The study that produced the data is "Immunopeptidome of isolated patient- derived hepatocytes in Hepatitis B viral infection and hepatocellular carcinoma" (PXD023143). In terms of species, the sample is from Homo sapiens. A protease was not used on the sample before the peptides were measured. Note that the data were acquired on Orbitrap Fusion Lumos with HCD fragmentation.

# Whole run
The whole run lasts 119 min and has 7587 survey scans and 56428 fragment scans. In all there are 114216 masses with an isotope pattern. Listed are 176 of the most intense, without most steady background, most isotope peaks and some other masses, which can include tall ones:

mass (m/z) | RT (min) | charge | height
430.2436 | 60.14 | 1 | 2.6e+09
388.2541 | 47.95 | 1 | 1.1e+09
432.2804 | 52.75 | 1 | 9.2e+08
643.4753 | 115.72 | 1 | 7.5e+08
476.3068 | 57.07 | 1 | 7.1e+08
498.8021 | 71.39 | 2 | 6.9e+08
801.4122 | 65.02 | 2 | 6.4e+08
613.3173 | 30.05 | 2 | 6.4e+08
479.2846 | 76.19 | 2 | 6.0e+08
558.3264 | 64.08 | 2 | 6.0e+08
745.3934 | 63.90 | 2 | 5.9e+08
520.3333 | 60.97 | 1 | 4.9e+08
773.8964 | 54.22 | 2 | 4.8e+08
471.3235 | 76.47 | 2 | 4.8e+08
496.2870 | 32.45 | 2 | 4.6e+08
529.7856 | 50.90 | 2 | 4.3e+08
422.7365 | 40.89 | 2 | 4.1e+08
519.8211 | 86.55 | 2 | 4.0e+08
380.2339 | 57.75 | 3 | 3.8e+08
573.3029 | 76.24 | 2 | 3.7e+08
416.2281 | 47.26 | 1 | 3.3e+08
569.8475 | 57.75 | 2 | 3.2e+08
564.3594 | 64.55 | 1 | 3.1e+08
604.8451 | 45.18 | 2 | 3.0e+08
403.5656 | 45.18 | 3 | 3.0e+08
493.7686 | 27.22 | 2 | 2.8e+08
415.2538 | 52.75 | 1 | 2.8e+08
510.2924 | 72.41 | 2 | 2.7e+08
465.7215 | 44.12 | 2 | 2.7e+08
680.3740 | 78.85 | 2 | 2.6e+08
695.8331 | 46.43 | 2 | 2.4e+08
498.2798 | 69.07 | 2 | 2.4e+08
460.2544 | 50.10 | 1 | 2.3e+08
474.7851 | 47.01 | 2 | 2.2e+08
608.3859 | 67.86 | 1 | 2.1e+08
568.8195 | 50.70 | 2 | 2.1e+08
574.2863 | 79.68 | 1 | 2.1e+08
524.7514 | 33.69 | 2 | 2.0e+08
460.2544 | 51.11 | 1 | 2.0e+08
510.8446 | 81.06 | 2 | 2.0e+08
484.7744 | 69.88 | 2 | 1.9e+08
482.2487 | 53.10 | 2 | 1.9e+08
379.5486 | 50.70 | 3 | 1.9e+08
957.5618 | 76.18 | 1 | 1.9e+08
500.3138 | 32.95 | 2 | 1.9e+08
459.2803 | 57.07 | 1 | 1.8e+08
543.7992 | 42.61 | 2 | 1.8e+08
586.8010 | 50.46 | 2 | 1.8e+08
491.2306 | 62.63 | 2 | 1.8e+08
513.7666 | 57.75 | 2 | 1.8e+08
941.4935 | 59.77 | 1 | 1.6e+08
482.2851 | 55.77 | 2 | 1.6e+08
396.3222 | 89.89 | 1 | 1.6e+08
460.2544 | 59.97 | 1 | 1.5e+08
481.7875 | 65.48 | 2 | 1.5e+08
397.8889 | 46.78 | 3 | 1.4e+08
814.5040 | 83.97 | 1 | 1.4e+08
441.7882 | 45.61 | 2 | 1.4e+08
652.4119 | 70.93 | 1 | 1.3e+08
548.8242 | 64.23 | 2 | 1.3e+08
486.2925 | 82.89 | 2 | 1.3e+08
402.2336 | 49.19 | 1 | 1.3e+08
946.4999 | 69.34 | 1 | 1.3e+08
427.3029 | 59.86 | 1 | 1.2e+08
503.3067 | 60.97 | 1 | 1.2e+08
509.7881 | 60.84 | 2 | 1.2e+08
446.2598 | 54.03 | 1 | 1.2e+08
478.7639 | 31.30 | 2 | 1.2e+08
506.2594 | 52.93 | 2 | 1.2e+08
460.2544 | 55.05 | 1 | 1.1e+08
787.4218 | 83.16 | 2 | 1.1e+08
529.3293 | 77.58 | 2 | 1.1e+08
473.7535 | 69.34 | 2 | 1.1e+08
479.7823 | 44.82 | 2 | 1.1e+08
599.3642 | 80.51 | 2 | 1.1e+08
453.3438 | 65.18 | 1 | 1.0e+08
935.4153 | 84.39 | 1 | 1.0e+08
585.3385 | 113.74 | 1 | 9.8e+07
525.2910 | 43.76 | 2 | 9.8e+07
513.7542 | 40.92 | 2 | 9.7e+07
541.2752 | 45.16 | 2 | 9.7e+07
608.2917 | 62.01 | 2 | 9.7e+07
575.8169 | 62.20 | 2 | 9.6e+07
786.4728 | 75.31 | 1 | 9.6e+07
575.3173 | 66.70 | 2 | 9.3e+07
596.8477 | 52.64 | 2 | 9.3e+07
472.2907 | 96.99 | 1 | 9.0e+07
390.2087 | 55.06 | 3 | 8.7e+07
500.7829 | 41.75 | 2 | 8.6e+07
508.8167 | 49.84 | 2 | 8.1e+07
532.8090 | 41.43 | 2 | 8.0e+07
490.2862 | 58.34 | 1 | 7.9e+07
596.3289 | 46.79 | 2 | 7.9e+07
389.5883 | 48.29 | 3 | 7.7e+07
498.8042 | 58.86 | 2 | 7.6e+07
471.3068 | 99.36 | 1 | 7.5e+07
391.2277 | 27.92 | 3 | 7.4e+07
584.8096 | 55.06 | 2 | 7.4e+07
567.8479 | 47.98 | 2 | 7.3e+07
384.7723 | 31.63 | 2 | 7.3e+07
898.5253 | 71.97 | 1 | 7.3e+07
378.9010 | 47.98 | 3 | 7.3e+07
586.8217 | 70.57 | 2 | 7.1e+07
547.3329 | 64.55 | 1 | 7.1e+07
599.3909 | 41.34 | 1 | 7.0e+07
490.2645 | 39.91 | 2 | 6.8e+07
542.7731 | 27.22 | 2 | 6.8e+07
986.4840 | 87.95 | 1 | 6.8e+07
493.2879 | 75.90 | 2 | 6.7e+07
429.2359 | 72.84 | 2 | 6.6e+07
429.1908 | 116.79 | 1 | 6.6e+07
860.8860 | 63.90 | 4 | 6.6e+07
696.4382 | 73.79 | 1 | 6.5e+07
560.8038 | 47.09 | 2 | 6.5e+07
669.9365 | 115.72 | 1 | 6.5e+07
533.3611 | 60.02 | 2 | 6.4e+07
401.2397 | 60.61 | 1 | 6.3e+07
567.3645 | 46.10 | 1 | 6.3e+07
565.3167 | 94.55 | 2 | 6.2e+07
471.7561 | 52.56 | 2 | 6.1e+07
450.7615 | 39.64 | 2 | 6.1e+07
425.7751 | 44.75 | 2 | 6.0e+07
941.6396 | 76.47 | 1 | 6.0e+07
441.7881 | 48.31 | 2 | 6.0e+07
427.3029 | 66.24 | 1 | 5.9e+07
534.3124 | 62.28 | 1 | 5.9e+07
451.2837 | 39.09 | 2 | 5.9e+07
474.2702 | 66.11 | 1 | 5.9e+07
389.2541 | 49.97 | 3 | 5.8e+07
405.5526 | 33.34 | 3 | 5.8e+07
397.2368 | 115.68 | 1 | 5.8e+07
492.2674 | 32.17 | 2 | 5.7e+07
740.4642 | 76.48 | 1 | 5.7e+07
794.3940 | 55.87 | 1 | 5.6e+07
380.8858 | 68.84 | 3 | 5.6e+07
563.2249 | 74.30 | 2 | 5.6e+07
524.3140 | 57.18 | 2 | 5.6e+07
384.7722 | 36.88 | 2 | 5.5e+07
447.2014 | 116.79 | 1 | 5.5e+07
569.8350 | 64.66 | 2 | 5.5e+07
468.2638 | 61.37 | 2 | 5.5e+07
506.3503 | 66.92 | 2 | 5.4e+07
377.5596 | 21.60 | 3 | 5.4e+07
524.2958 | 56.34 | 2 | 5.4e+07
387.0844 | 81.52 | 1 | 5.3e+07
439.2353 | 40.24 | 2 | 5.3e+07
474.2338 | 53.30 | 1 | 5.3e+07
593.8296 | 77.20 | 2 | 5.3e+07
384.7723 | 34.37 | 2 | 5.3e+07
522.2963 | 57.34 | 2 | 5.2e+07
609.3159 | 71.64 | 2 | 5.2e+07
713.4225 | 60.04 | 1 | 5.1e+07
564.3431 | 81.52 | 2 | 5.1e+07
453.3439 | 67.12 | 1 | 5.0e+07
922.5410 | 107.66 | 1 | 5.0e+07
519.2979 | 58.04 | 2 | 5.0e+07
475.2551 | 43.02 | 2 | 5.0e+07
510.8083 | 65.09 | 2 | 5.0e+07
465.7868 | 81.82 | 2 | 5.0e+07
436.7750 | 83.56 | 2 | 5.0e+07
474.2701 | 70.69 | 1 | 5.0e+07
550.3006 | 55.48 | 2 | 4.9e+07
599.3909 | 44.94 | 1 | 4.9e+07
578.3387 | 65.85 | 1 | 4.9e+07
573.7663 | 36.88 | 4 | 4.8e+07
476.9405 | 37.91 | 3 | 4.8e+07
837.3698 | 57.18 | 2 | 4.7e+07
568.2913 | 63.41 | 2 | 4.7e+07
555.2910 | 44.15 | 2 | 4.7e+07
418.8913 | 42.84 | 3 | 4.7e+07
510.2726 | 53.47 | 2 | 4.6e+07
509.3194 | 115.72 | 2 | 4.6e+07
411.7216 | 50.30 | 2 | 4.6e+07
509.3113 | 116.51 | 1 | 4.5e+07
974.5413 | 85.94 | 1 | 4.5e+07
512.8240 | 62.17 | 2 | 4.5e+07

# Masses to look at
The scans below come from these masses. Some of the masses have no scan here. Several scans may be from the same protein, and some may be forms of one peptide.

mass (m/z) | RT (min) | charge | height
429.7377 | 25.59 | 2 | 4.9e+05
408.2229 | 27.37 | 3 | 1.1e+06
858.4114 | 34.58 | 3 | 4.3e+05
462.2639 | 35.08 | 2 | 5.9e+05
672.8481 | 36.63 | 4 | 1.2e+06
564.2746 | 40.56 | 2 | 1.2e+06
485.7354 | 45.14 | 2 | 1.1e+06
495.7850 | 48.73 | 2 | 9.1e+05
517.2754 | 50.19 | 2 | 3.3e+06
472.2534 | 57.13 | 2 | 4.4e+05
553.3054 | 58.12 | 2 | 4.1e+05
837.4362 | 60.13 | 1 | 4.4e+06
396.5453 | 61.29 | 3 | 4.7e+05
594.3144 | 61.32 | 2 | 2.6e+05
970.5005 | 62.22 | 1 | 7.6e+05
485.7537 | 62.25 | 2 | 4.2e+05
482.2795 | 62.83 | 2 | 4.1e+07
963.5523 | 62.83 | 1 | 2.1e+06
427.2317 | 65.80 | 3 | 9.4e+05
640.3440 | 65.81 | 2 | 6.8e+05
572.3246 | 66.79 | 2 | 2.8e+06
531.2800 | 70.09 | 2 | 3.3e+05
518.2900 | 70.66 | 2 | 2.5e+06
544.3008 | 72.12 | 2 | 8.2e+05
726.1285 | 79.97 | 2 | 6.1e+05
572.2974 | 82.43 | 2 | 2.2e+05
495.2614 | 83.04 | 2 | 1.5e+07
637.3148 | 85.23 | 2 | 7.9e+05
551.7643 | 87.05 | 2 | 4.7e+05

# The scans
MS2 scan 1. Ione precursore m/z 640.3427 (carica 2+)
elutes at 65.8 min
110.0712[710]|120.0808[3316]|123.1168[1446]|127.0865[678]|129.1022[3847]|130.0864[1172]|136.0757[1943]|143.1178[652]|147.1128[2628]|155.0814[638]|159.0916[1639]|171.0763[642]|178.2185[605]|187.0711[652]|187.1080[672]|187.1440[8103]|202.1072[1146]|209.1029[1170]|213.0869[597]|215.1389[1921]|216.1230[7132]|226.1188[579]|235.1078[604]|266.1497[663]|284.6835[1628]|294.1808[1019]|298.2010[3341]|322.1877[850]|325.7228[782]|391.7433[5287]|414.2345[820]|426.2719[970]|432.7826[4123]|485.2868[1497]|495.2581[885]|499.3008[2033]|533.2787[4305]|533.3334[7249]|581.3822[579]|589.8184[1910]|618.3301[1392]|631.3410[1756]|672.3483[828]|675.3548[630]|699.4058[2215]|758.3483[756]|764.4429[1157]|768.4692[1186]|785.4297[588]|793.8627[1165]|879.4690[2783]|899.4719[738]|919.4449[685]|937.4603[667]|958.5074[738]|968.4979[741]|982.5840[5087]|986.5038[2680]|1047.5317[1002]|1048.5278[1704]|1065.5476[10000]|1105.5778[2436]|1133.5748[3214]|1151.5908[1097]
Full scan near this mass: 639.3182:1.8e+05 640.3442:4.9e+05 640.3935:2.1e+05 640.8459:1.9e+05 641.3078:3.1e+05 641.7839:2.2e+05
Proposed peptide: TLWDRIGGSFK
Confidence: very high, 99%
Source protein: Lathosterol oxidase (SC5D, O75845)
Matched peaks:
y1: 147.1128
y2: 294.1808
y5: 495.2581
y7: 764.4429
y8: 879.4690
y9: 1065.5476
y9++: 533.2787
y10++: 589.8184
b2: 215.1389
b5: 672.3483
b6: 785.4297
b8: 899.4719
b9: 986.5038
b10: 1133.5748
y1-H2O: 129.1022
y1-NH3: 130.0864
y9-H2O: 1047.5317
y9-NH3: 1048.5278
b9-H2O: 968.4979
a2: 187.1440
a9: 958.5074
a10: 1105.5778
parent-H2O++: 631.3410
int(SF): 235.1078
Imm-F: 120.0808
Imm-W: 159.0916

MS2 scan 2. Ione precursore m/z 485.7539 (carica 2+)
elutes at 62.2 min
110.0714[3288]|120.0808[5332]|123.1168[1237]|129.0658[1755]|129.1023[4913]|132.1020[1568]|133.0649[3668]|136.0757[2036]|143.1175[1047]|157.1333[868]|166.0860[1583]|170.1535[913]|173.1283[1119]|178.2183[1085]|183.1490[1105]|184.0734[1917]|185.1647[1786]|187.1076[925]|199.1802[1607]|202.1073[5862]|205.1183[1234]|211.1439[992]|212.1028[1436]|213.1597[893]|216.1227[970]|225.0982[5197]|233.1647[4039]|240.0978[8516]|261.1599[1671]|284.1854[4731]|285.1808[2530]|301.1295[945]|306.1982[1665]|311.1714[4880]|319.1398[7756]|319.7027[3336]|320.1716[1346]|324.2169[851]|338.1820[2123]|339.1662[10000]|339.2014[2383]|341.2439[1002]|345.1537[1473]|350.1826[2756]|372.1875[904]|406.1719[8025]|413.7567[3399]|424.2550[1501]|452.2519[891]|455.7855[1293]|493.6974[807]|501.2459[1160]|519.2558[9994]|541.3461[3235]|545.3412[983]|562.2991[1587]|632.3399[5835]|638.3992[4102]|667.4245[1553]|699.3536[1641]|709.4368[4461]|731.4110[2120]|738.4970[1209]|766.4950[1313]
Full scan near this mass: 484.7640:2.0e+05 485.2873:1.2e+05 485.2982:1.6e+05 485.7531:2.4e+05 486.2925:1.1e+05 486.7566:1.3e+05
Proposed peptide: [-17.0265]-QQVIISHY
Confidence: very high, 99%
Source protein: Solute carrier family 2, facilitated glucose transporter member 2 (SLC2A2, P11168)
Matched peaks:
y2: 319.1398
y3: 406.1719
y4: 519.2558
y5: 632.3399
y6: 731.4110
b2: 240.0978
b3: 339.1662
b4: 452.2519
y2-H2O: 301.1295
y4-H2O: 501.2459
a2: 212.1028
a3: 311.1714
a4: 424.2550
int(ISH-H2O): 320.1716
int(ISH): 338.1820
Imm-H: 110.0714
Imm-Y: 136.0757

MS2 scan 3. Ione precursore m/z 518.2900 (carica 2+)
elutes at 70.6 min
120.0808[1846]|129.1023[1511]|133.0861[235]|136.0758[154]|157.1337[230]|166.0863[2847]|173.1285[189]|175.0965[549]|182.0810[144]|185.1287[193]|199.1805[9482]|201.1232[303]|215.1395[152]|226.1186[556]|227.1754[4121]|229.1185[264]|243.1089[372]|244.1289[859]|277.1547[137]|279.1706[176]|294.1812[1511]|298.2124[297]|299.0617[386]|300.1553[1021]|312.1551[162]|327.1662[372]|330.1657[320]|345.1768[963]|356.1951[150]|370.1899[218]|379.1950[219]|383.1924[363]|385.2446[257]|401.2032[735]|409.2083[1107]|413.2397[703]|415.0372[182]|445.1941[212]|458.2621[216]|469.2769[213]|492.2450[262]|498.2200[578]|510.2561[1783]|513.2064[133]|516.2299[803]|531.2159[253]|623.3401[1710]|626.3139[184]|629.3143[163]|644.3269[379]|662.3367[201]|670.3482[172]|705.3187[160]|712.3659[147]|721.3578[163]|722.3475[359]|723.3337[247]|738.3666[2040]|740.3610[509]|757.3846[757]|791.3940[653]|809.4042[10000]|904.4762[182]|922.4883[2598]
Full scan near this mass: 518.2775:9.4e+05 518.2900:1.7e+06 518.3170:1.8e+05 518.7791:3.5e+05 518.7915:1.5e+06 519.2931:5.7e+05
Proposed peptide: LLADITDKF
Confidence: very high, 99%
Source protein: Guanine deaminase (GDA, Q9Y2T3)
Matched peaks:
y1: 166.0863
y2: 294.1812
y3: 409.2083
y4: 510.2561
y5: 623.3401
y6: 738.3666
y7: 809.4042
y8: 922.4883
b2: 227.1754
b3: 298.2124
b4: 413.2397
y2-NH3: 277.1547
y4-H2O: 492.2450
y7-H2O: 791.3940
y8-H2O: 904.4762
a2: 199.1805
a4: 385.2446
int(LA-CO): 157.1337
int(LA): 185.1287
int(DI-CO): 201.1232
int(IT): 215.1395
int(DI): 229.1185
int(DK): 244.1289
int(LAD): 300.1553
int(DIT-H2O): 312.1551
int(TDK-H2O): 327.1662
int(DIT): 330.1657
int(TDK): 345.1768
int(ADIT): 401.2032
int(DITD): 445.1941
int(ITDK): 458.2621
Imm-F: 120.0808

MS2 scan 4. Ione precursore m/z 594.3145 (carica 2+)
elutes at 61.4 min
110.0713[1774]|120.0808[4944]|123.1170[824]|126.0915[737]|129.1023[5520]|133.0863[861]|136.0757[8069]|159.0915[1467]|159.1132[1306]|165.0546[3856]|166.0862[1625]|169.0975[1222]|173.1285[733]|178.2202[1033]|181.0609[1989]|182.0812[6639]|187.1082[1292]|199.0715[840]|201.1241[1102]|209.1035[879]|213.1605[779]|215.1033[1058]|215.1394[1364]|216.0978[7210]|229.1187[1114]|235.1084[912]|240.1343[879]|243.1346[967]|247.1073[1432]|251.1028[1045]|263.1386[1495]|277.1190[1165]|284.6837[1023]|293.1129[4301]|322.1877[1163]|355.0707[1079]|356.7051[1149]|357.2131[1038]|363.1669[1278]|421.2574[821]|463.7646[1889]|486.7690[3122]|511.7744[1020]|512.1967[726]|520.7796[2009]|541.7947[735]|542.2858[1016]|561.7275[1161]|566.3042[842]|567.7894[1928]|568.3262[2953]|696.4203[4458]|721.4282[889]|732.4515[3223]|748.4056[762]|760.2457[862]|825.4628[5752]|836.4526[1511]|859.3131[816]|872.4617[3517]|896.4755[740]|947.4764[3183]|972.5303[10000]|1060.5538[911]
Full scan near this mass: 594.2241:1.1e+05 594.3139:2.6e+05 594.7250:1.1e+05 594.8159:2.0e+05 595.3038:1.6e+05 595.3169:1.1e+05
Proposed peptide: SQFEKFVRF
Confidence: very high, 99%
Source protein: Kynurenine--oxoglutarate transaminase 3 (KYAT3, Q6YP21)
Matched peaks:
y1: 166.0862
y2: 322.1877
y3: 421.2574
y4: 568.3262
y5: 696.4203
y6: 825.4628
y7: 972.5303
y7++: 486.7690
b2: 216.0978
b3: 363.1669
b8++: 511.7744
y8-H2O++: 541.7947
y8-NH3++: 542.2858
b2-NH3: 199.0715
Imm-F: 120.0808

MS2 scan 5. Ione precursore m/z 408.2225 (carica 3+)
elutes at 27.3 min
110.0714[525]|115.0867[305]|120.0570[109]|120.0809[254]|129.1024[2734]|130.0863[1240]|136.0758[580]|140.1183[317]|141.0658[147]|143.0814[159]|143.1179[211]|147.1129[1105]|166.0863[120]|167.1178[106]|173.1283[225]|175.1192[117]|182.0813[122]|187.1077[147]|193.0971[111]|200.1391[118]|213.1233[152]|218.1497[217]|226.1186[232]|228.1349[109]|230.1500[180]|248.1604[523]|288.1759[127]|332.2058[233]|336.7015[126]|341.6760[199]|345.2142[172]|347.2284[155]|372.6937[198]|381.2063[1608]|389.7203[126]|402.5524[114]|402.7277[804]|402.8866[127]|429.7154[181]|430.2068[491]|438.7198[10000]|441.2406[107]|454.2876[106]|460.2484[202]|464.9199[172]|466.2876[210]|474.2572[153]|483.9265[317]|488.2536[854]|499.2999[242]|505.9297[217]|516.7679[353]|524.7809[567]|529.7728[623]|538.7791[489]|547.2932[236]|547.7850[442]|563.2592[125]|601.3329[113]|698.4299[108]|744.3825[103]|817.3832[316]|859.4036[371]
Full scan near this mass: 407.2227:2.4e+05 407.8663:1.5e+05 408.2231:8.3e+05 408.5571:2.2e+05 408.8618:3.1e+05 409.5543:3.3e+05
Proposed peptide: RLRGYDDVTK
Confidence: high, 90%
Source protein: Solute carrier family 2, facilitated glucose transporter member 2 (SLC2A2, P11168)
Matched peaks:
y1: 147.1129
y2: 248.1604
y3: 347.2284
b6++: 381.2063
b7++: 438.7198
b8++: 488.2536
b9++: 538.7791
y1-H2O: 129.1024
y1-NH3: 130.0863
y2-H2O: 230.1500
b4-NH3: 466.2876
b6-NH3: 744.3825
b6-NH3++: 372.6937
b7-NH3: 859.4036
b7-H2O++: 429.7154
b7-NH3++: 430.2068
b9-H2O++: 529.7728
Imm-Y: 136.0758

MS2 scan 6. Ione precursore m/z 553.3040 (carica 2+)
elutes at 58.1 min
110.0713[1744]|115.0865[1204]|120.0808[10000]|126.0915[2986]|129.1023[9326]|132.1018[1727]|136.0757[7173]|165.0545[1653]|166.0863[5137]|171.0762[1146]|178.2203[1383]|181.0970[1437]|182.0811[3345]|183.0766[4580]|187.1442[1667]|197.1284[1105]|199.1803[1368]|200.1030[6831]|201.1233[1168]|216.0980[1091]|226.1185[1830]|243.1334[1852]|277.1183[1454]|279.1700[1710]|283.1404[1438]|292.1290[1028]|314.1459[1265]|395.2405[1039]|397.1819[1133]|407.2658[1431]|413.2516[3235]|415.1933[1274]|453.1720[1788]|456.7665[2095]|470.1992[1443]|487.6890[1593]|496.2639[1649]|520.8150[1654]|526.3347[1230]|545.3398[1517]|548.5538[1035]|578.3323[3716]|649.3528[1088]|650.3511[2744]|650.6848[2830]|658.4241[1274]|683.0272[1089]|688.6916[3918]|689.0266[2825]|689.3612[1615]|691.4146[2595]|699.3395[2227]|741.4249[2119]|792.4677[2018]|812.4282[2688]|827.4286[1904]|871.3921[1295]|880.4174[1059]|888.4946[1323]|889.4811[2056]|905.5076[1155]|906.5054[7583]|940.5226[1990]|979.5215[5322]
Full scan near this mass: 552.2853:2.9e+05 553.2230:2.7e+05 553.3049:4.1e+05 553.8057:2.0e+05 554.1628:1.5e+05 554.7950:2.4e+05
Proposed peptide: AQNTLGNKLF
Confidence: very high, 99%
Source protein: Ferroportin (SLC40A1, Q9NP59)
Matched peaks:
y1: 166.0863
y2: 279.1700
y3: 407.2658
y5: 578.3323
y6: 691.4146
y7: 792.4677
y8: 906.5054
b2: 200.1030
b3: 314.1459
b4: 415.1933
b7: 699.3395
b9: 940.5226
y8-H2O: 888.4946
y8-NH3: 889.4811
b2-NH3: 183.0766
b4-H2O: 397.1819
int(LGNK): 413.2516
Imm-F: 120.0808

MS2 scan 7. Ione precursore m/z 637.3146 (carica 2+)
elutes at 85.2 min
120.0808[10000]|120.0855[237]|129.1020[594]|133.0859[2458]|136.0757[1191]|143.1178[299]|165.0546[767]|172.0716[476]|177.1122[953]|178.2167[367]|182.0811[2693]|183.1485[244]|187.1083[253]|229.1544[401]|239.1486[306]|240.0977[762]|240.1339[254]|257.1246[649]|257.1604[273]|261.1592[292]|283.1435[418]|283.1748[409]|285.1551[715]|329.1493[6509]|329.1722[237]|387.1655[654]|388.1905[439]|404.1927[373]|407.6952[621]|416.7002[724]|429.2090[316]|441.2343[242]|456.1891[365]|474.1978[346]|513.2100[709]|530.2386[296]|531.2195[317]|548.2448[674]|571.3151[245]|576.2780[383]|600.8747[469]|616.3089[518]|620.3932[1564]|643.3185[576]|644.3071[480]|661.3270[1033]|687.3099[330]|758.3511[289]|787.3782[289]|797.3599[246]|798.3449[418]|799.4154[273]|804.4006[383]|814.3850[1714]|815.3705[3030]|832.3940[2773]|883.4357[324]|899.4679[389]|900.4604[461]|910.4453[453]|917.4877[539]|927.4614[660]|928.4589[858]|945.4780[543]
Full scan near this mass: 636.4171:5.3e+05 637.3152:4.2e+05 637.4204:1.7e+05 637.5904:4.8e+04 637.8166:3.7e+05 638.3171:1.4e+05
Proposed peptide: QQFSGINGIFY
Confidence: very high, 99%
Source protein: Solute carrier family 2, facilitated glucose transporter member 2 (SLC2A2, P11168)
Matched peaks:
y1: 182.0811
y2: 329.1493
b2: 257.1246
b3: 404.1927
b5: 548.2448
b6: 661.3270
b8: 832.3940
b9: 945.4780
b2-NH3: 240.0977
b3-NH3: 387.1655
b4-NH3: 474.1978
b5-H2O: 530.2386
b5-NH3: 531.2195
b6-H2O: 643.3185
b6-NH3: 644.3071
b7-NH3: 758.3511
b8-H2O: 814.3850
b8-NH3: 815.3705
b9-H2O: 927.4614
b9-NH3: 928.4589
a8: 804.4006
a9: 917.4877
int(NG): 172.0716
int(IF): 261.1592
int(GIN): 285.1551
Imm-F: 120.0808
Imm-Y: 136.0757

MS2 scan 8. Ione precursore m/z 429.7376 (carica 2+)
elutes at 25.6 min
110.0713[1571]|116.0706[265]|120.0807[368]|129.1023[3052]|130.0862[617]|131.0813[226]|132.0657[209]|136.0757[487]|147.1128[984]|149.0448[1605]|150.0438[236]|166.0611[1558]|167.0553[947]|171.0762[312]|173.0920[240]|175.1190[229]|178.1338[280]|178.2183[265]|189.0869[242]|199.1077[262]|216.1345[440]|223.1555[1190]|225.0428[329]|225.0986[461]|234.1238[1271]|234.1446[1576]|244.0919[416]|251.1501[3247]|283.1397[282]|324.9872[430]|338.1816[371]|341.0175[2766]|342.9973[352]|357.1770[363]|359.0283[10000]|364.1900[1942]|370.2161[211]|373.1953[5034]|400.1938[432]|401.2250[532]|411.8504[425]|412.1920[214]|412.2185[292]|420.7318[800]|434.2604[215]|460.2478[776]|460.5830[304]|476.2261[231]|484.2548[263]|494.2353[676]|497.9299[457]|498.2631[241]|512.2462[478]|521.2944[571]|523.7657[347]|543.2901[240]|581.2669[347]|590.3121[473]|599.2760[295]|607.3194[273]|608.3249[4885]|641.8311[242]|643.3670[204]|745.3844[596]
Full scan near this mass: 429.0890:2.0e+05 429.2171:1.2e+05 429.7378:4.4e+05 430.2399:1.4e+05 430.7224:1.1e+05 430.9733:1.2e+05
Proposed peptide: LHSSSLSK
Confidence: very high, 99%
Source protein: Zinc finger protein 879 (ZNF879, B4DU55)
Matched peaks:
y1: 147.1128
y2: 234.1446
y4: 434.2604
y5: 521.2944
y6: 608.3249
y7: 745.3844
y7++: 373.1953
b2: 251.1501
b3: 338.1816
b5: 512.2462
y1-H2O: 129.1023
y1-NH3: 130.0862
y2-H2O: 216.1345
y6-H2O: 590.3121
y7-H2O++: 364.1900
b5-H2O: 494.2353
b6-H2O: 607.3194
a2: 223.1555
a5: 484.2548
parent-H2O++: 420.7318
int(HS): 225.0986
Imm-H: 110.0713

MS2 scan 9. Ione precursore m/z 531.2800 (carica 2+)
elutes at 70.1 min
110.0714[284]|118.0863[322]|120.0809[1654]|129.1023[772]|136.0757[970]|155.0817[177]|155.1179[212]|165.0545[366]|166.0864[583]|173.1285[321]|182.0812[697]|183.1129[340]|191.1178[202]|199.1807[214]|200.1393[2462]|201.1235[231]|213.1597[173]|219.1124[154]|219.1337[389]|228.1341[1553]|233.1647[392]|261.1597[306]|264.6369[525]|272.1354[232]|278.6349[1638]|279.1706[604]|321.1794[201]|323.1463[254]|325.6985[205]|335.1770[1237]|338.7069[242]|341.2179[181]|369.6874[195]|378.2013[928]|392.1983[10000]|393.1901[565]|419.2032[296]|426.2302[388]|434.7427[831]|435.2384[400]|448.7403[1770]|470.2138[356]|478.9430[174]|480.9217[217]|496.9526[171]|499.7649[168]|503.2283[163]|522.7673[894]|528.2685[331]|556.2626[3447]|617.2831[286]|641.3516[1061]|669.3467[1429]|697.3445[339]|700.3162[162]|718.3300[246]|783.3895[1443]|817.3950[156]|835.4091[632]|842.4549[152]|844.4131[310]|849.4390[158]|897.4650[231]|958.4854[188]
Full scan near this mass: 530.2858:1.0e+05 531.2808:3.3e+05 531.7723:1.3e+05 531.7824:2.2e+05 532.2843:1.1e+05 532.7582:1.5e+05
Proposed peptide: RDFHINLF
Confidence: very high, 98%
Source protein: Complement C2 (C2, P06681) (or a close relative)
Matched peaks:
y1: 166.0864
y2: 279.1706
b2: 272.1354
b3: 419.2032
b4: 556.2626
b4++: 278.6349
b5: 669.3467
b5++: 335.1770
b6: 783.3895
b6++: 392.1983
b7++: 448.7403
y2-H2O: 261.1597
a4: 528.2685
a5: 641.3516
parent-NH3++: 522.7673
int(IN-CO): 200.1393
int(IN): 228.1341
int(INL): 341.2179
Imm-H: 110.0714
Imm-F: 120.0809

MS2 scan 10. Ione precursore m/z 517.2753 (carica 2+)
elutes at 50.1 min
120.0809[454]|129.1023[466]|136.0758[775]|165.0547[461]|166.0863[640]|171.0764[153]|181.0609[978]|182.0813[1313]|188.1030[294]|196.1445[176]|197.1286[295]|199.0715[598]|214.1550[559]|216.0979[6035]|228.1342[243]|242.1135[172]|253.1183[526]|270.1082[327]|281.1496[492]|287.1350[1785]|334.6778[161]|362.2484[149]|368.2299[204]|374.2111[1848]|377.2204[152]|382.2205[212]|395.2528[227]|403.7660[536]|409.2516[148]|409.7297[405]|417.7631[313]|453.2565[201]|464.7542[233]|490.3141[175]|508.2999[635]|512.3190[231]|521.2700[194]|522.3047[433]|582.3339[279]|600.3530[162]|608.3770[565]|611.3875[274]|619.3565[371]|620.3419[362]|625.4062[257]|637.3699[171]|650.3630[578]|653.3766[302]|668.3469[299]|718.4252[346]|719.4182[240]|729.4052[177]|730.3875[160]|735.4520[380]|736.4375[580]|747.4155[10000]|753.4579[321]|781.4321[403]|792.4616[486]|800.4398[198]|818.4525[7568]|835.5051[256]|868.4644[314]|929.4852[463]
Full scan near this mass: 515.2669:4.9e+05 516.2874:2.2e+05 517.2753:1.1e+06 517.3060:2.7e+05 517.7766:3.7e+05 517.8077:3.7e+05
Proposed peptide: SQAPQRLSF
Confidence: very high, 99%
Source protein: Post-GPI attachment to proteins factor 6 (PGAP6, Q9HCN3)
Matched peaks:
y1: 166.0863
y2: 253.1183
y4: 522.3047
y5: 650.3630
y6: 747.4155
y6++: 374.2111
y7: 818.4525
y7++: 409.7297
b2: 216.0979
b3: 287.1350
b6: 668.3469
b6++: 334.6778
b7: 781.4321
b8: 868.4644
y6-H2O: 729.4052
y6-NH3: 730.3875
y7-H2O: 800.4398
y8-NH3: 929.4852
y8-H2O++: 464.7542
b2-NH3: 199.0715
b3-NH3: 270.1082
a2: 188.1030
int(PQR): 382.2205
int(APQR): 453.2565
int(PQRLS): 582.3339
Imm-F: 120.0809

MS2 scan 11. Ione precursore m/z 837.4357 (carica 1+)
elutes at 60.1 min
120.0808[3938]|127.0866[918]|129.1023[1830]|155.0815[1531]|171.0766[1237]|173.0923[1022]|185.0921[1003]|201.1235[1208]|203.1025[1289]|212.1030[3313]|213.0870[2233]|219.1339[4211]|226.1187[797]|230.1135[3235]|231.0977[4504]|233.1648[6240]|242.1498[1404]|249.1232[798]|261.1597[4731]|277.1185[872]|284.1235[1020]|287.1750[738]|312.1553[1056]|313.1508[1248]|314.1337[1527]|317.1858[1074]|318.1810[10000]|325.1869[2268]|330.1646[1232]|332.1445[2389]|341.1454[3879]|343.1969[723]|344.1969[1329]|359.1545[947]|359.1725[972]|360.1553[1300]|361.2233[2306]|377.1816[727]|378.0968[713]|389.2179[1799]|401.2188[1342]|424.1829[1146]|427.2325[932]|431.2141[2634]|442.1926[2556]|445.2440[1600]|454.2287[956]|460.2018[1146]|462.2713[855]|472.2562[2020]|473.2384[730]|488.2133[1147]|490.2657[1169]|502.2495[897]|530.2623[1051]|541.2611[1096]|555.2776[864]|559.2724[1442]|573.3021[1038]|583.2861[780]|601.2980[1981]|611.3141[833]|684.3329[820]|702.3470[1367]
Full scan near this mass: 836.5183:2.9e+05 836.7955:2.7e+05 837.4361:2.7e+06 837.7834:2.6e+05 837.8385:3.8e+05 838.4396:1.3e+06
Proposed peptide: FLGATETV
Confidence: very high, 99%
Source protein: Solute carrier family 2, facilitated glucose transporter member 2 (SLC2A2, P11168)
Matched peaks:
y2: 219.1339
b2: 261.1597
b3: 318.1810
b4: 389.2179
b5: 490.2657
y2-H2O: 201.1235
y3-H2O: 330.1646
y4-H2O: 431.2141
y5-H2O: 502.2495
y6-H2O: 559.2724
b5-H2O: 472.2562
b6-H2O: 601.2980
b7-H2O: 702.3470
a2: 233.1648
a4: 361.2233
a5: 462.2713
int(GAT-H2O): 212.1030
int(GAT): 230.1135
int(LGA): 242.1498
int(TET-H2O): 314.1337
int(TET): 332.1445
int(LGAT): 343.1969
int(GATE): 359.1545
Imm-F: 120.0808

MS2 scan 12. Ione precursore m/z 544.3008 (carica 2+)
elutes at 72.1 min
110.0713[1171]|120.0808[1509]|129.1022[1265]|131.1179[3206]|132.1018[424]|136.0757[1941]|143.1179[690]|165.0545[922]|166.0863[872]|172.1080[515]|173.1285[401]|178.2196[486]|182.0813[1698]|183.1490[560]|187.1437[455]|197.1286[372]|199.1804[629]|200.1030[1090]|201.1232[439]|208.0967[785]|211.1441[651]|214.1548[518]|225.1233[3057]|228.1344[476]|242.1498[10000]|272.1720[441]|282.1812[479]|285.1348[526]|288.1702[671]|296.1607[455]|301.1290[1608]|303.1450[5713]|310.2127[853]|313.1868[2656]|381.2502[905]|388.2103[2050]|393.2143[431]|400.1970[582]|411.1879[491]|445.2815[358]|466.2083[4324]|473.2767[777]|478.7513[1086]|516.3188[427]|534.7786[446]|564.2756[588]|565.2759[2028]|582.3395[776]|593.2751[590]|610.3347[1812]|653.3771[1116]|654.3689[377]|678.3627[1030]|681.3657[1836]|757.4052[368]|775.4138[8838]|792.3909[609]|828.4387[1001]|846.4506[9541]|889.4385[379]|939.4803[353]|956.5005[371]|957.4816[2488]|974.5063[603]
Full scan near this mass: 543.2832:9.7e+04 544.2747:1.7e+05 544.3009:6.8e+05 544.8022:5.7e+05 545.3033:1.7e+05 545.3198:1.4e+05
Proposed peptide: IQAPLVYHF
Confidence: very high, 99%
Source protein: Polyribonucleotide 5'-hydroxyl-kinase Clp1 (CLP1, Q92989)
Matched peaks:
y1: 166.0863
y2: 303.1450
y3: 466.2083
y4: 565.2759
y5: 678.3627
y6: 775.4138
y6++: 388.2103
y7: 846.4506
y8: 974.5063
b2: 242.1498
b3: 313.1868
y2-H2O: 285.1348
y8-NH3: 957.4816
b2-NH3: 225.1233
b3-NH3: 296.1607
b4-NH3: 393.2143
a2: 214.1548
int(QA-CO): 172.1080
int(PL-CO): 183.1490
int(QA): 200.1030
int(PL): 211.1441
int(APL): 282.1812
int(YH): 301.1290
int(PLV): 310.2127
int(APLV): 381.2502
int(VYH): 400.1970
int(PLVY): 473.2767
int(PLVYH): 610.3347
Imm-H: 110.0713
Imm-F: 120.0808
Imm-Y: 136.0757

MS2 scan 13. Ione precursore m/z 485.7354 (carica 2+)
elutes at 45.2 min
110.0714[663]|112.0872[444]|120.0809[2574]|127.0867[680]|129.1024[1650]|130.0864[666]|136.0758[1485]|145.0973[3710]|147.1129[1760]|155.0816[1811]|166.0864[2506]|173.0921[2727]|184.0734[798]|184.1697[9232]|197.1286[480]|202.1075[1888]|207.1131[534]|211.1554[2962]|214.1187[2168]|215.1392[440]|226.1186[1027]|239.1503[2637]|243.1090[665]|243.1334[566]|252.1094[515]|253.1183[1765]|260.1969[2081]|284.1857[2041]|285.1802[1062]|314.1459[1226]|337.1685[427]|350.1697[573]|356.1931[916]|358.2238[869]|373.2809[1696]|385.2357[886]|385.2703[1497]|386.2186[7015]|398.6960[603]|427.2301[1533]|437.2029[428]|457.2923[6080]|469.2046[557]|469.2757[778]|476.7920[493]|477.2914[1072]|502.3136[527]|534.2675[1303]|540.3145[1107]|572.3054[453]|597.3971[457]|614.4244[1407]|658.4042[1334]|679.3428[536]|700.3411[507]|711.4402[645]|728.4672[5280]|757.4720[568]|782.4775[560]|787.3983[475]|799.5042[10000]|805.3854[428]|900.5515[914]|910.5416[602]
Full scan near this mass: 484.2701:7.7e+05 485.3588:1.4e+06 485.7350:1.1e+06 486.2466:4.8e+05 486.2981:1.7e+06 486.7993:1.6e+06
Proposed peptide: GSFKNPSSF
Confidence: high, 90%
Source protein: Lathosterol oxidase (SC5D, O75845)
Matched peaks:
y1: 166.0864
y2: 253.1183
y4: 437.2029
y6: 679.3428
b5: 534.2675
b8: 805.3854
b7-H2O: 700.3411
Imm-F: 120.0809

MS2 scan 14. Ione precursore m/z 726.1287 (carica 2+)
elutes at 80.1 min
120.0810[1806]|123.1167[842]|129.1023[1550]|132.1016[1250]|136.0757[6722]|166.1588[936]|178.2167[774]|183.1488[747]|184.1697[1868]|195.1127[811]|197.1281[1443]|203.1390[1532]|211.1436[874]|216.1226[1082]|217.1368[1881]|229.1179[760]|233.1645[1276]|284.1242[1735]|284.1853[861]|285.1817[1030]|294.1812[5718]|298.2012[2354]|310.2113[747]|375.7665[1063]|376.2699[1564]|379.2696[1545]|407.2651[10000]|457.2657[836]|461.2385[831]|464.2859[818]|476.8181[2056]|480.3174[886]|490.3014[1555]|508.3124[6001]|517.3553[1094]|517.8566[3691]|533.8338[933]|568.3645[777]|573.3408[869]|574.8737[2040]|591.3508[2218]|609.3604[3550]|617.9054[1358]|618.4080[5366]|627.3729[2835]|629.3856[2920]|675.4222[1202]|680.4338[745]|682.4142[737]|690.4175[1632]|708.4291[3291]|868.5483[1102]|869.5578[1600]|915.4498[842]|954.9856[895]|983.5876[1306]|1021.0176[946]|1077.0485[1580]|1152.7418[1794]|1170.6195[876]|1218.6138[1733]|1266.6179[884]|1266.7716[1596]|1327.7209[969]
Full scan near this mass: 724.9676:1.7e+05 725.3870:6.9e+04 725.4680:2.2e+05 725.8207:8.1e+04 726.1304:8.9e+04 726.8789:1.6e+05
Proposed peptide: not identified

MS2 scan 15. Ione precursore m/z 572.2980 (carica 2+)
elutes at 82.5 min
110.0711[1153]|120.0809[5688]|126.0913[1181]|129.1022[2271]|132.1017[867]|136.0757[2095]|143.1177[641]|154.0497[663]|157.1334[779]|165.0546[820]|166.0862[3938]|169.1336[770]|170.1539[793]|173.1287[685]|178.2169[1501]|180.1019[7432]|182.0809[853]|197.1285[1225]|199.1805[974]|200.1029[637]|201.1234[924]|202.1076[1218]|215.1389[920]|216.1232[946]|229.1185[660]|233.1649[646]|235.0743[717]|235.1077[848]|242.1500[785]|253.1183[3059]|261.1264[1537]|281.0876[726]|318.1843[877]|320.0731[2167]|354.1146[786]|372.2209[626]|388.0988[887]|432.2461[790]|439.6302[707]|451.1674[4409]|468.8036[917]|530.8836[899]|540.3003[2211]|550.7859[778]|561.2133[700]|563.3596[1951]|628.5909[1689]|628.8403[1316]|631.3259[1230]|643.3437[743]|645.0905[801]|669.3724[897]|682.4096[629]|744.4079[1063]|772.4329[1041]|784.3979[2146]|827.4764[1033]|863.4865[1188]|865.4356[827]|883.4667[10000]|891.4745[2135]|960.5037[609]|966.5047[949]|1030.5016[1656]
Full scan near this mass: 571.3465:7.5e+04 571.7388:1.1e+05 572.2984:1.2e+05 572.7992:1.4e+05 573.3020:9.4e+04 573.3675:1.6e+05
Proposed peptide: LM[+15.9949]VDRIFSF
Confidence: very high, 99%
Source protein: Complement C2 (C2, P06681)
Matched peaks:
y1: 166.0862
y2: 253.1183
y5: 669.3724
y6: 784.3979
y7: 883.4667
y8: 1030.5016
b2: 261.1264
b5: 631.3259
b6: 744.4079
b7: 891.4745
y2-H2O: 235.1077
y8-CH4SO: 966.5047
b2-CH4SO: 197.1285
b7-CH4SO: 827.4764
b8-H2O: 960.5037
parent-CH4SO++: 540.3003
Imm-F: 120.0809

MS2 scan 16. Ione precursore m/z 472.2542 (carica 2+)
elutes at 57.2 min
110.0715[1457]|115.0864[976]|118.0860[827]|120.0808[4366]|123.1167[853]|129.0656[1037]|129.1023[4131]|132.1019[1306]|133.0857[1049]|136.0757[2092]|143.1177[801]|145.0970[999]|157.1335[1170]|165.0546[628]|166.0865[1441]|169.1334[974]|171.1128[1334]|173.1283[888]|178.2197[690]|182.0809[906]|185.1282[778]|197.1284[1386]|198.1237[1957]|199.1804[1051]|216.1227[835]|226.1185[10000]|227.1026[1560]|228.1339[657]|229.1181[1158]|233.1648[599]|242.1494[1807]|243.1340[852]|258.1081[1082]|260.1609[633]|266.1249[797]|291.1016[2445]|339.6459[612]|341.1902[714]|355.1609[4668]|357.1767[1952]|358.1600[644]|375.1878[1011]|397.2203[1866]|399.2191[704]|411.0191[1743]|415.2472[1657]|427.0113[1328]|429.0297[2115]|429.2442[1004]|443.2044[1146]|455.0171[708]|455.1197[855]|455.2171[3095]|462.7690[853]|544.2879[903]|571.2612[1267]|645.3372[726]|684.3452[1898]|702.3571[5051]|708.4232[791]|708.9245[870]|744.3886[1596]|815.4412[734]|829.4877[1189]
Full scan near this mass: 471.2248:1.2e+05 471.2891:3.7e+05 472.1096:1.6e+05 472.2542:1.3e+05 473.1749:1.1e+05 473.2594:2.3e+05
Proposed peptide: GALGTFHQL
Confidence: very high, 99%
Source protein: Solute carrier family 2, facilitated glucose transporter member 2 (SLC2A2, P11168)
Matched peaks:
y1: 132.1019
y2: 260.1609
y3: 397.2203
y4: 544.2879
y5: 645.3372
y6: 702.3571
y7: 815.4412
b2: 129.0656
b3: 242.1494
b7: 684.3452
y2-NH3: 243.1340
y7-H2O++: 399.2191
int(GTFH): 443.2044
Imm-H: 110.0715
Imm-F: 120.0808

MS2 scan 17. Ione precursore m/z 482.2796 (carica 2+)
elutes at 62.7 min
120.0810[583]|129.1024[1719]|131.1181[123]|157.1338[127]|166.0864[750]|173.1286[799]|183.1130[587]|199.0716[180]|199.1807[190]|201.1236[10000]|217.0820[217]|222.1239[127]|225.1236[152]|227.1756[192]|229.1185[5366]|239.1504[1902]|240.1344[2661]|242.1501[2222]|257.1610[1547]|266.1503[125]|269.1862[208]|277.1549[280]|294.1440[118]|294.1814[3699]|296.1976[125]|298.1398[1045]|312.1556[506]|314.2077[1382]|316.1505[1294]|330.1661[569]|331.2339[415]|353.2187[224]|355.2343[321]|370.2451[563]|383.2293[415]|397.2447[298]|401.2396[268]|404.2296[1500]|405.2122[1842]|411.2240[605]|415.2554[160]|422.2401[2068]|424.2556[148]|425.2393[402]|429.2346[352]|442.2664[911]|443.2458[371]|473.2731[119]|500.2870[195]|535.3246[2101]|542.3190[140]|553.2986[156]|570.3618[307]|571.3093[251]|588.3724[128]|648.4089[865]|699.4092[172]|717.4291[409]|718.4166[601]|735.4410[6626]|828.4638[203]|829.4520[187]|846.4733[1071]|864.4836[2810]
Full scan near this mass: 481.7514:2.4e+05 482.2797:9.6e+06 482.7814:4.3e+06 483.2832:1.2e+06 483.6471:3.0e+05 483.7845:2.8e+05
Proposed peptide: VESLIQKF
Confidence: high, 85%
Not ruled out: VESLLQKF - very low, 15%
The I/L forms fit the peaks equally well.
Source protein: F-BAR domain only protein 2 (FCHO2, Q0JRZ9) (or a close relative)
Matched peaks, assuming the first:
y1: 166.0864
y2: 294.1814
y3: 422.2401
y4: 535.3246
y5: 648.4089
y6: 735.4410
y7: 864.4836
b2: 229.1185
b3: 316.1505
b4: 429.2346
b5: 542.3190
y2-NH3: 277.1549
y3-H2O: 404.2296
y3-NH3: 405.2122
y6-H2O: 717.4291
y6-NH3: 718.4166
y7-H2O: 846.4733
b3-H2O: 298.1398
b4-H2O: 411.2240
a2: 201.1236
a4: 401.2396
parent-H2O++: 473.2731
int(ES-H2O): 199.0716
int(LI-CO): 199.1807
int(ES): 217.0820
int(LI): 227.1756
int(IQ): 242.1501
int(QK): 257.1610
int(SLI-H2O): 296.1976
int(ESL-H2O): 312.1556
int(SLI): 314.2077
int(ESL): 330.1661
int(LIQ): 355.2343
int(IQK): 370.2451
int(SLIQ): 442.2664
Imm-F: 120.0810

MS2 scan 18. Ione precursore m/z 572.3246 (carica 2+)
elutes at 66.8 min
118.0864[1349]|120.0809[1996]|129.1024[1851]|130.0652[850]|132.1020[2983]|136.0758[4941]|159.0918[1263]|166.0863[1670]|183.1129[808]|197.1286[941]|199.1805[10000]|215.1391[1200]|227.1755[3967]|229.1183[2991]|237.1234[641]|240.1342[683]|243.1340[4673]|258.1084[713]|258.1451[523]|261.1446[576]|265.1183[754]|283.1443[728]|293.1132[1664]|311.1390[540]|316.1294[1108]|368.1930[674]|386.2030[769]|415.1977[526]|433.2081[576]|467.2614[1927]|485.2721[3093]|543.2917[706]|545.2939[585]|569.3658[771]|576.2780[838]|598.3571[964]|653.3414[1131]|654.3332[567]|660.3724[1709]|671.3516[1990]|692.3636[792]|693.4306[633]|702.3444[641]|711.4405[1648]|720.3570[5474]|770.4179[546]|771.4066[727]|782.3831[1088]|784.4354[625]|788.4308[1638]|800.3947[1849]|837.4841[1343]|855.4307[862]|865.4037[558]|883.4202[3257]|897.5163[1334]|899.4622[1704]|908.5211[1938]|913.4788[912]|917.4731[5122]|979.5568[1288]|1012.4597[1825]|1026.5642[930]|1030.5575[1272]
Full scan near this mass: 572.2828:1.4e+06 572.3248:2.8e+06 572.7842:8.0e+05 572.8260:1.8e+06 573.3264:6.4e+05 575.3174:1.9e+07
Proposed peptide: LLEQKVWEV
Confidence: very high, 99%
Source protein: Histidine ammonia-lyase (HAL, P42357)
Matched peaks:
y1: 118.0864
y3: 433.2081
y5: 660.3724
y6: 788.4308
y7: 917.4731
y8: 1030.5575
b2: 227.1755
b6: 711.4405
b7: 897.5163
b8: 1026.5642
y2-H2O: 229.1183
y3-H2O: 415.1977
y6-H2O: 770.4179
y6-NH3: 771.4066
y6-NH3++: 386.2030
y7-H2O: 899.4622
b6-H2O: 693.4306
a2: 199.1805
int(EQKV): 485.2721
int(KVWE): 543.2917
Imm-W: 159.0918

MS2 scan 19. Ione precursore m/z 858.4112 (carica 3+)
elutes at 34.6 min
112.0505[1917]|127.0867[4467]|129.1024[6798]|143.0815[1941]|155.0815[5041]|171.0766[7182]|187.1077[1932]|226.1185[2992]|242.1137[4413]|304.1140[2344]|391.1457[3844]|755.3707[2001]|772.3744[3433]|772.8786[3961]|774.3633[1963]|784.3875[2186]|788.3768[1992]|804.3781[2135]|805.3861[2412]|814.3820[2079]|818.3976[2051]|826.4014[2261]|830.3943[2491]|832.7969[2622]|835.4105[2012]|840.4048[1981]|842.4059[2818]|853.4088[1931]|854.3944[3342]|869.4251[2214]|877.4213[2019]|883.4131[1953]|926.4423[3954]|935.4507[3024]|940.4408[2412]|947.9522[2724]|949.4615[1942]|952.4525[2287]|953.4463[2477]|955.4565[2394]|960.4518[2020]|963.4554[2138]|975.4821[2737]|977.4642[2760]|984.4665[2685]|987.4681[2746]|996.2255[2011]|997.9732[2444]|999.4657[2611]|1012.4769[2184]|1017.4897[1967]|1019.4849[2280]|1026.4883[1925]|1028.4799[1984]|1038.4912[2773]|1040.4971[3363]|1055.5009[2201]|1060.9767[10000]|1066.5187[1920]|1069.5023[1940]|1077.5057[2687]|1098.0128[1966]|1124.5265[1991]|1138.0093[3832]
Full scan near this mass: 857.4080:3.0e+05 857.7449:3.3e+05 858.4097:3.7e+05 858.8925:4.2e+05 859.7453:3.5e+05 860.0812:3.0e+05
Proposed peptide: unidentified

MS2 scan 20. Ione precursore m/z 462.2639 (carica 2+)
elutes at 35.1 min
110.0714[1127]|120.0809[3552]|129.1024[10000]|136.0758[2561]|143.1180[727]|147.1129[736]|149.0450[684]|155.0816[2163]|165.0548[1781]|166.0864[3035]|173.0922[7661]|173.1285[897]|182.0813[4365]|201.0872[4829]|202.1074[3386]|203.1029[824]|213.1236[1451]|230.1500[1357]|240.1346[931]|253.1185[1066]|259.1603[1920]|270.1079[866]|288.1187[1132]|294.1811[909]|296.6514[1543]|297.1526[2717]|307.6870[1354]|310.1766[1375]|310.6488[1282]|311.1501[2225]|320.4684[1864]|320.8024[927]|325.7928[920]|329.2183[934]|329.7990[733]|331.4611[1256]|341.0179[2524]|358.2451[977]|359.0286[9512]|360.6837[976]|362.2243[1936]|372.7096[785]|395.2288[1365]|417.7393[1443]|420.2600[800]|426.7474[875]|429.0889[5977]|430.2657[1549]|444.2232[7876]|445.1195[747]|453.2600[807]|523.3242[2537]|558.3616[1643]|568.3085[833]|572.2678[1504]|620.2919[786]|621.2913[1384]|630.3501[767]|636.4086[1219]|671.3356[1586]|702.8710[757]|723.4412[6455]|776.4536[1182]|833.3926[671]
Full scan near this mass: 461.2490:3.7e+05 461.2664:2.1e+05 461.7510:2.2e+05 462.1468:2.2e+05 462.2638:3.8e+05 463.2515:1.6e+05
Proposed peptide: AESLKTKF
Confidence: very high, 99%
Source protein: Zinc finger protein 836 (ZNF836, Q6ZNA1)
Matched peaks:
y1: 166.0864
y2: 294.1811
y3: 395.2288
y4: 523.3242
y5: 636.4086
y6: 723.4412
y6++: 362.2243
y7++: 426.7474
b2: 201.0872
b3: 288.1187
b6: 630.3501
y7-H2O++: 417.7393
b3-H2O: 270.1079
a2: 173.0922
parent-H2O++: 453.2600
int(SLK): 329.2183
int(KTK): 358.2451
int(SLKT): 430.2657
Imm-F: 120.0809

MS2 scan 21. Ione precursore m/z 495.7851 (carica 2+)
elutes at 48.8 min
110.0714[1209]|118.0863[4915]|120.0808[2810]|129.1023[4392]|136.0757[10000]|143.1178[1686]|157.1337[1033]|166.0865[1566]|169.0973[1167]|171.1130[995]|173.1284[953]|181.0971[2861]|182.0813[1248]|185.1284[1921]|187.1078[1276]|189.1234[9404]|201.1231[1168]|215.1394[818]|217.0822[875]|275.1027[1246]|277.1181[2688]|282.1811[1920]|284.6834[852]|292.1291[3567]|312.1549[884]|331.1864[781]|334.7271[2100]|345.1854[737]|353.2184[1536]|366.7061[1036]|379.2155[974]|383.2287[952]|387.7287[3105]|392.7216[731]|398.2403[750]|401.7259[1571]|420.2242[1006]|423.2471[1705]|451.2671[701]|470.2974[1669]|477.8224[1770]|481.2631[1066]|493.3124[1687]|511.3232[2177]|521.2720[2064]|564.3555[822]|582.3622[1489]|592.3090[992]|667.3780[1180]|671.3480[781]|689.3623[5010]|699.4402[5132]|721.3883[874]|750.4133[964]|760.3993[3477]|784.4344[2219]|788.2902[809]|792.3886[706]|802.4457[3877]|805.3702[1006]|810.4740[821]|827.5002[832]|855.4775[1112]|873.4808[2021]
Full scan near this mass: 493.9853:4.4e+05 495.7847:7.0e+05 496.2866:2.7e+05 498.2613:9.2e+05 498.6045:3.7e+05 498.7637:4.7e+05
Proposed peptide: YQKTPALAV
Confidence: very high, 99%
Source protein: Ferroportin (SLC40A1, Q9NP59)
Matched peaks:
y1: 118.0863
y2: 189.1234
y5: 470.2974
y7: 699.4402
y8: 827.5002
b2: 292.1291
b3: 420.2242
b4: 521.2720
b6: 689.3623
b6++: 345.1854
b7: 802.4457
b7++: 401.7259
b8: 873.4808
y2-H2O: 171.1130
y8-NH3: 810.4740
b2-NH3: 275.1027
b6-H2O: 671.3480
b7-H2O: 784.4344
b7-H2O++: 392.7216
b8-H2O: 855.4775
int(AL-CO): 157.1337
int(PA): 169.0973
int(AL): 185.1284
int(PAL): 282.1811
int(PALA): 353.2184
int(TPAL): 383.2287
int(KTPA): 398.2403
Imm-Y: 136.0757

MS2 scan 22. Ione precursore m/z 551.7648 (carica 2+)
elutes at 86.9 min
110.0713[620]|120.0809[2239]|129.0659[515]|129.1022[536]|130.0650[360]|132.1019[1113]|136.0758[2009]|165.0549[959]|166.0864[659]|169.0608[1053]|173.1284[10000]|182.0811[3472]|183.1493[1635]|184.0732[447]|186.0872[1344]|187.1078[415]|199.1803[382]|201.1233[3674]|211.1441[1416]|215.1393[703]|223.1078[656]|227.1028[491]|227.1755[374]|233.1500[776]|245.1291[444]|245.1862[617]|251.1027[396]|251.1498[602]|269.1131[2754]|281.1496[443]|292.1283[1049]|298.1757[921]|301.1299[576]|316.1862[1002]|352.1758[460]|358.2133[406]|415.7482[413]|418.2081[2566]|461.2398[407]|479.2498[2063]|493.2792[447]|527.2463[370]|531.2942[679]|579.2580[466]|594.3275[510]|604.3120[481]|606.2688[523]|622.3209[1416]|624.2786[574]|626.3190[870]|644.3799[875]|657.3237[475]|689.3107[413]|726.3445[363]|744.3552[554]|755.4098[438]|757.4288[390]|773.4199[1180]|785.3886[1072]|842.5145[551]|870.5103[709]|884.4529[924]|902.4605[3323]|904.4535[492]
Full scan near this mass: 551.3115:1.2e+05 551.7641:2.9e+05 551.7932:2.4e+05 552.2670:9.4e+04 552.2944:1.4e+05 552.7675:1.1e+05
Proposed peptide: GQSGFFPLSY
Confidence: very high, 99%
Source protein: Endophilin-A2 (SH3GL1, Q99961)
Matched peaks:
y1: 182.0811
y2: 269.1131
y4: 479.2498
y5: 626.3190
b2: 186.0872
b6: 624.2786
y2-H2O: 251.1027
y4-H2O: 461.2398
b2-NH3: 169.0608
b6-H2O: 606.2688
int(SGF): 292.1283
int(PLS): 298.1757
int(FPL): 358.2133
Imm-F: 120.0809
Imm-Y: 136.0758
Looks chimeric with: SLEELLHYV (2+, m/z 551.79): b2 201.1233, y2 281.1496, y3 418.2081, y4 531.2942, y5 644.3799, y6 773.4199, y7 902.4605

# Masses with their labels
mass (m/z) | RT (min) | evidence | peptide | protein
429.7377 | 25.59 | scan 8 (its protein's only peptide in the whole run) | LHSSSLSK | ZNF879 (rests on one peptide)
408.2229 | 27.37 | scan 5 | RLRGYDDVTK | SLC2A2
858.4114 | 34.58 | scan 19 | unknown | -
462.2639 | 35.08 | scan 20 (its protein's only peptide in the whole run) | AESLKTKF | ZNF836 (rests on one peptide)
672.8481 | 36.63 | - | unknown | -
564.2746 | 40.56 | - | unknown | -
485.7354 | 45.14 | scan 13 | GSFKNPSSF | SC5D
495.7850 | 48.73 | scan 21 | YQKTPALAV | SLC40A1
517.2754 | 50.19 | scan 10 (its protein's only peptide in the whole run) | SQAPQRLSF | PGAP6 (rests on one peptide)
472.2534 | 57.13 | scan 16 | GALGTFHQL | SLC2A2
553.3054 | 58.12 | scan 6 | AQNTLGNKLF | SLC40A1
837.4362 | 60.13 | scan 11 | FLGATETV | SLC2A2
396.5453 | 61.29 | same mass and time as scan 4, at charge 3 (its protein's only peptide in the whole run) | SQFEKFVRF | KYAT3 (rests on one peptide)
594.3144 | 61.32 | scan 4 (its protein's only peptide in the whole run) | SQFEKFVRF | KYAT3 (rests on one peptide)
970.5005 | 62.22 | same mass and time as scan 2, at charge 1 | [-17.0265]-QQVIISHY | SLC2A2
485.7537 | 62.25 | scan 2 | [-17.0265]-QQVIISHY | SLC2A2
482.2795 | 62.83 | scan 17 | VESLIQKF | FCHO2 (or a close relative)
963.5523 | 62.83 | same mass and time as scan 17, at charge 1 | VESLIQKF | FCHO2 (or a close relative)
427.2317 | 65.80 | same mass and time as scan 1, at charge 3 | TLWDRIGGSFK | SC5D
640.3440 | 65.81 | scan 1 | TLWDRIGGSFK | SC5D
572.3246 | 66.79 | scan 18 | LLEQKVWEV | HAL
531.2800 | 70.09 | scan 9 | RDFHINLF | C2 (or a close relative)
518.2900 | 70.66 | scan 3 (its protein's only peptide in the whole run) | LLADITDKF | GDA (rests on one peptide)
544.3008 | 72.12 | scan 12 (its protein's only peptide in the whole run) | IQAPLVYHF | CLP1 (rests on one peptide)
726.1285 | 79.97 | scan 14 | unknown | -
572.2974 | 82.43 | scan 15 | LM[+15.9949]VDRIFSF | C2
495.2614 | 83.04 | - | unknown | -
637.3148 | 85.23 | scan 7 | QQFSGINGIFY | SLC2A2
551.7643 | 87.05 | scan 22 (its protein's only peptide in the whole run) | GQSGFFPLSY | SH3GL1 (rests on one peptide)

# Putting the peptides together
- Scans 1 and 13: 2 peptides of Lathosterol oxidase (SC5D, O75845). These scans cover residues 245-260 of its 299 residues.
- Scans 2, 5, 7, 11 and 16: 5 peptides of Solute carrier family 2, facilitated glucose transporter member 2 (SLC2A2, P11168). These scans cover residues 35-42, 186-194, 262-271, 314-324 and 517-524 of its 524 residues.
- Scans 6 and 21: 2 peptides of Ferroportin (SLC40A1, Q9NP59). These scans cover residues 227-235 and 542-551 of its 571 residues.
- Scans 9 and 15: 2 peptides of Complement C2 (C2, P06681). These scans cover residues 279-287 and 726-733 of its 752 residues. 1 of the peptides could also come from a close relative.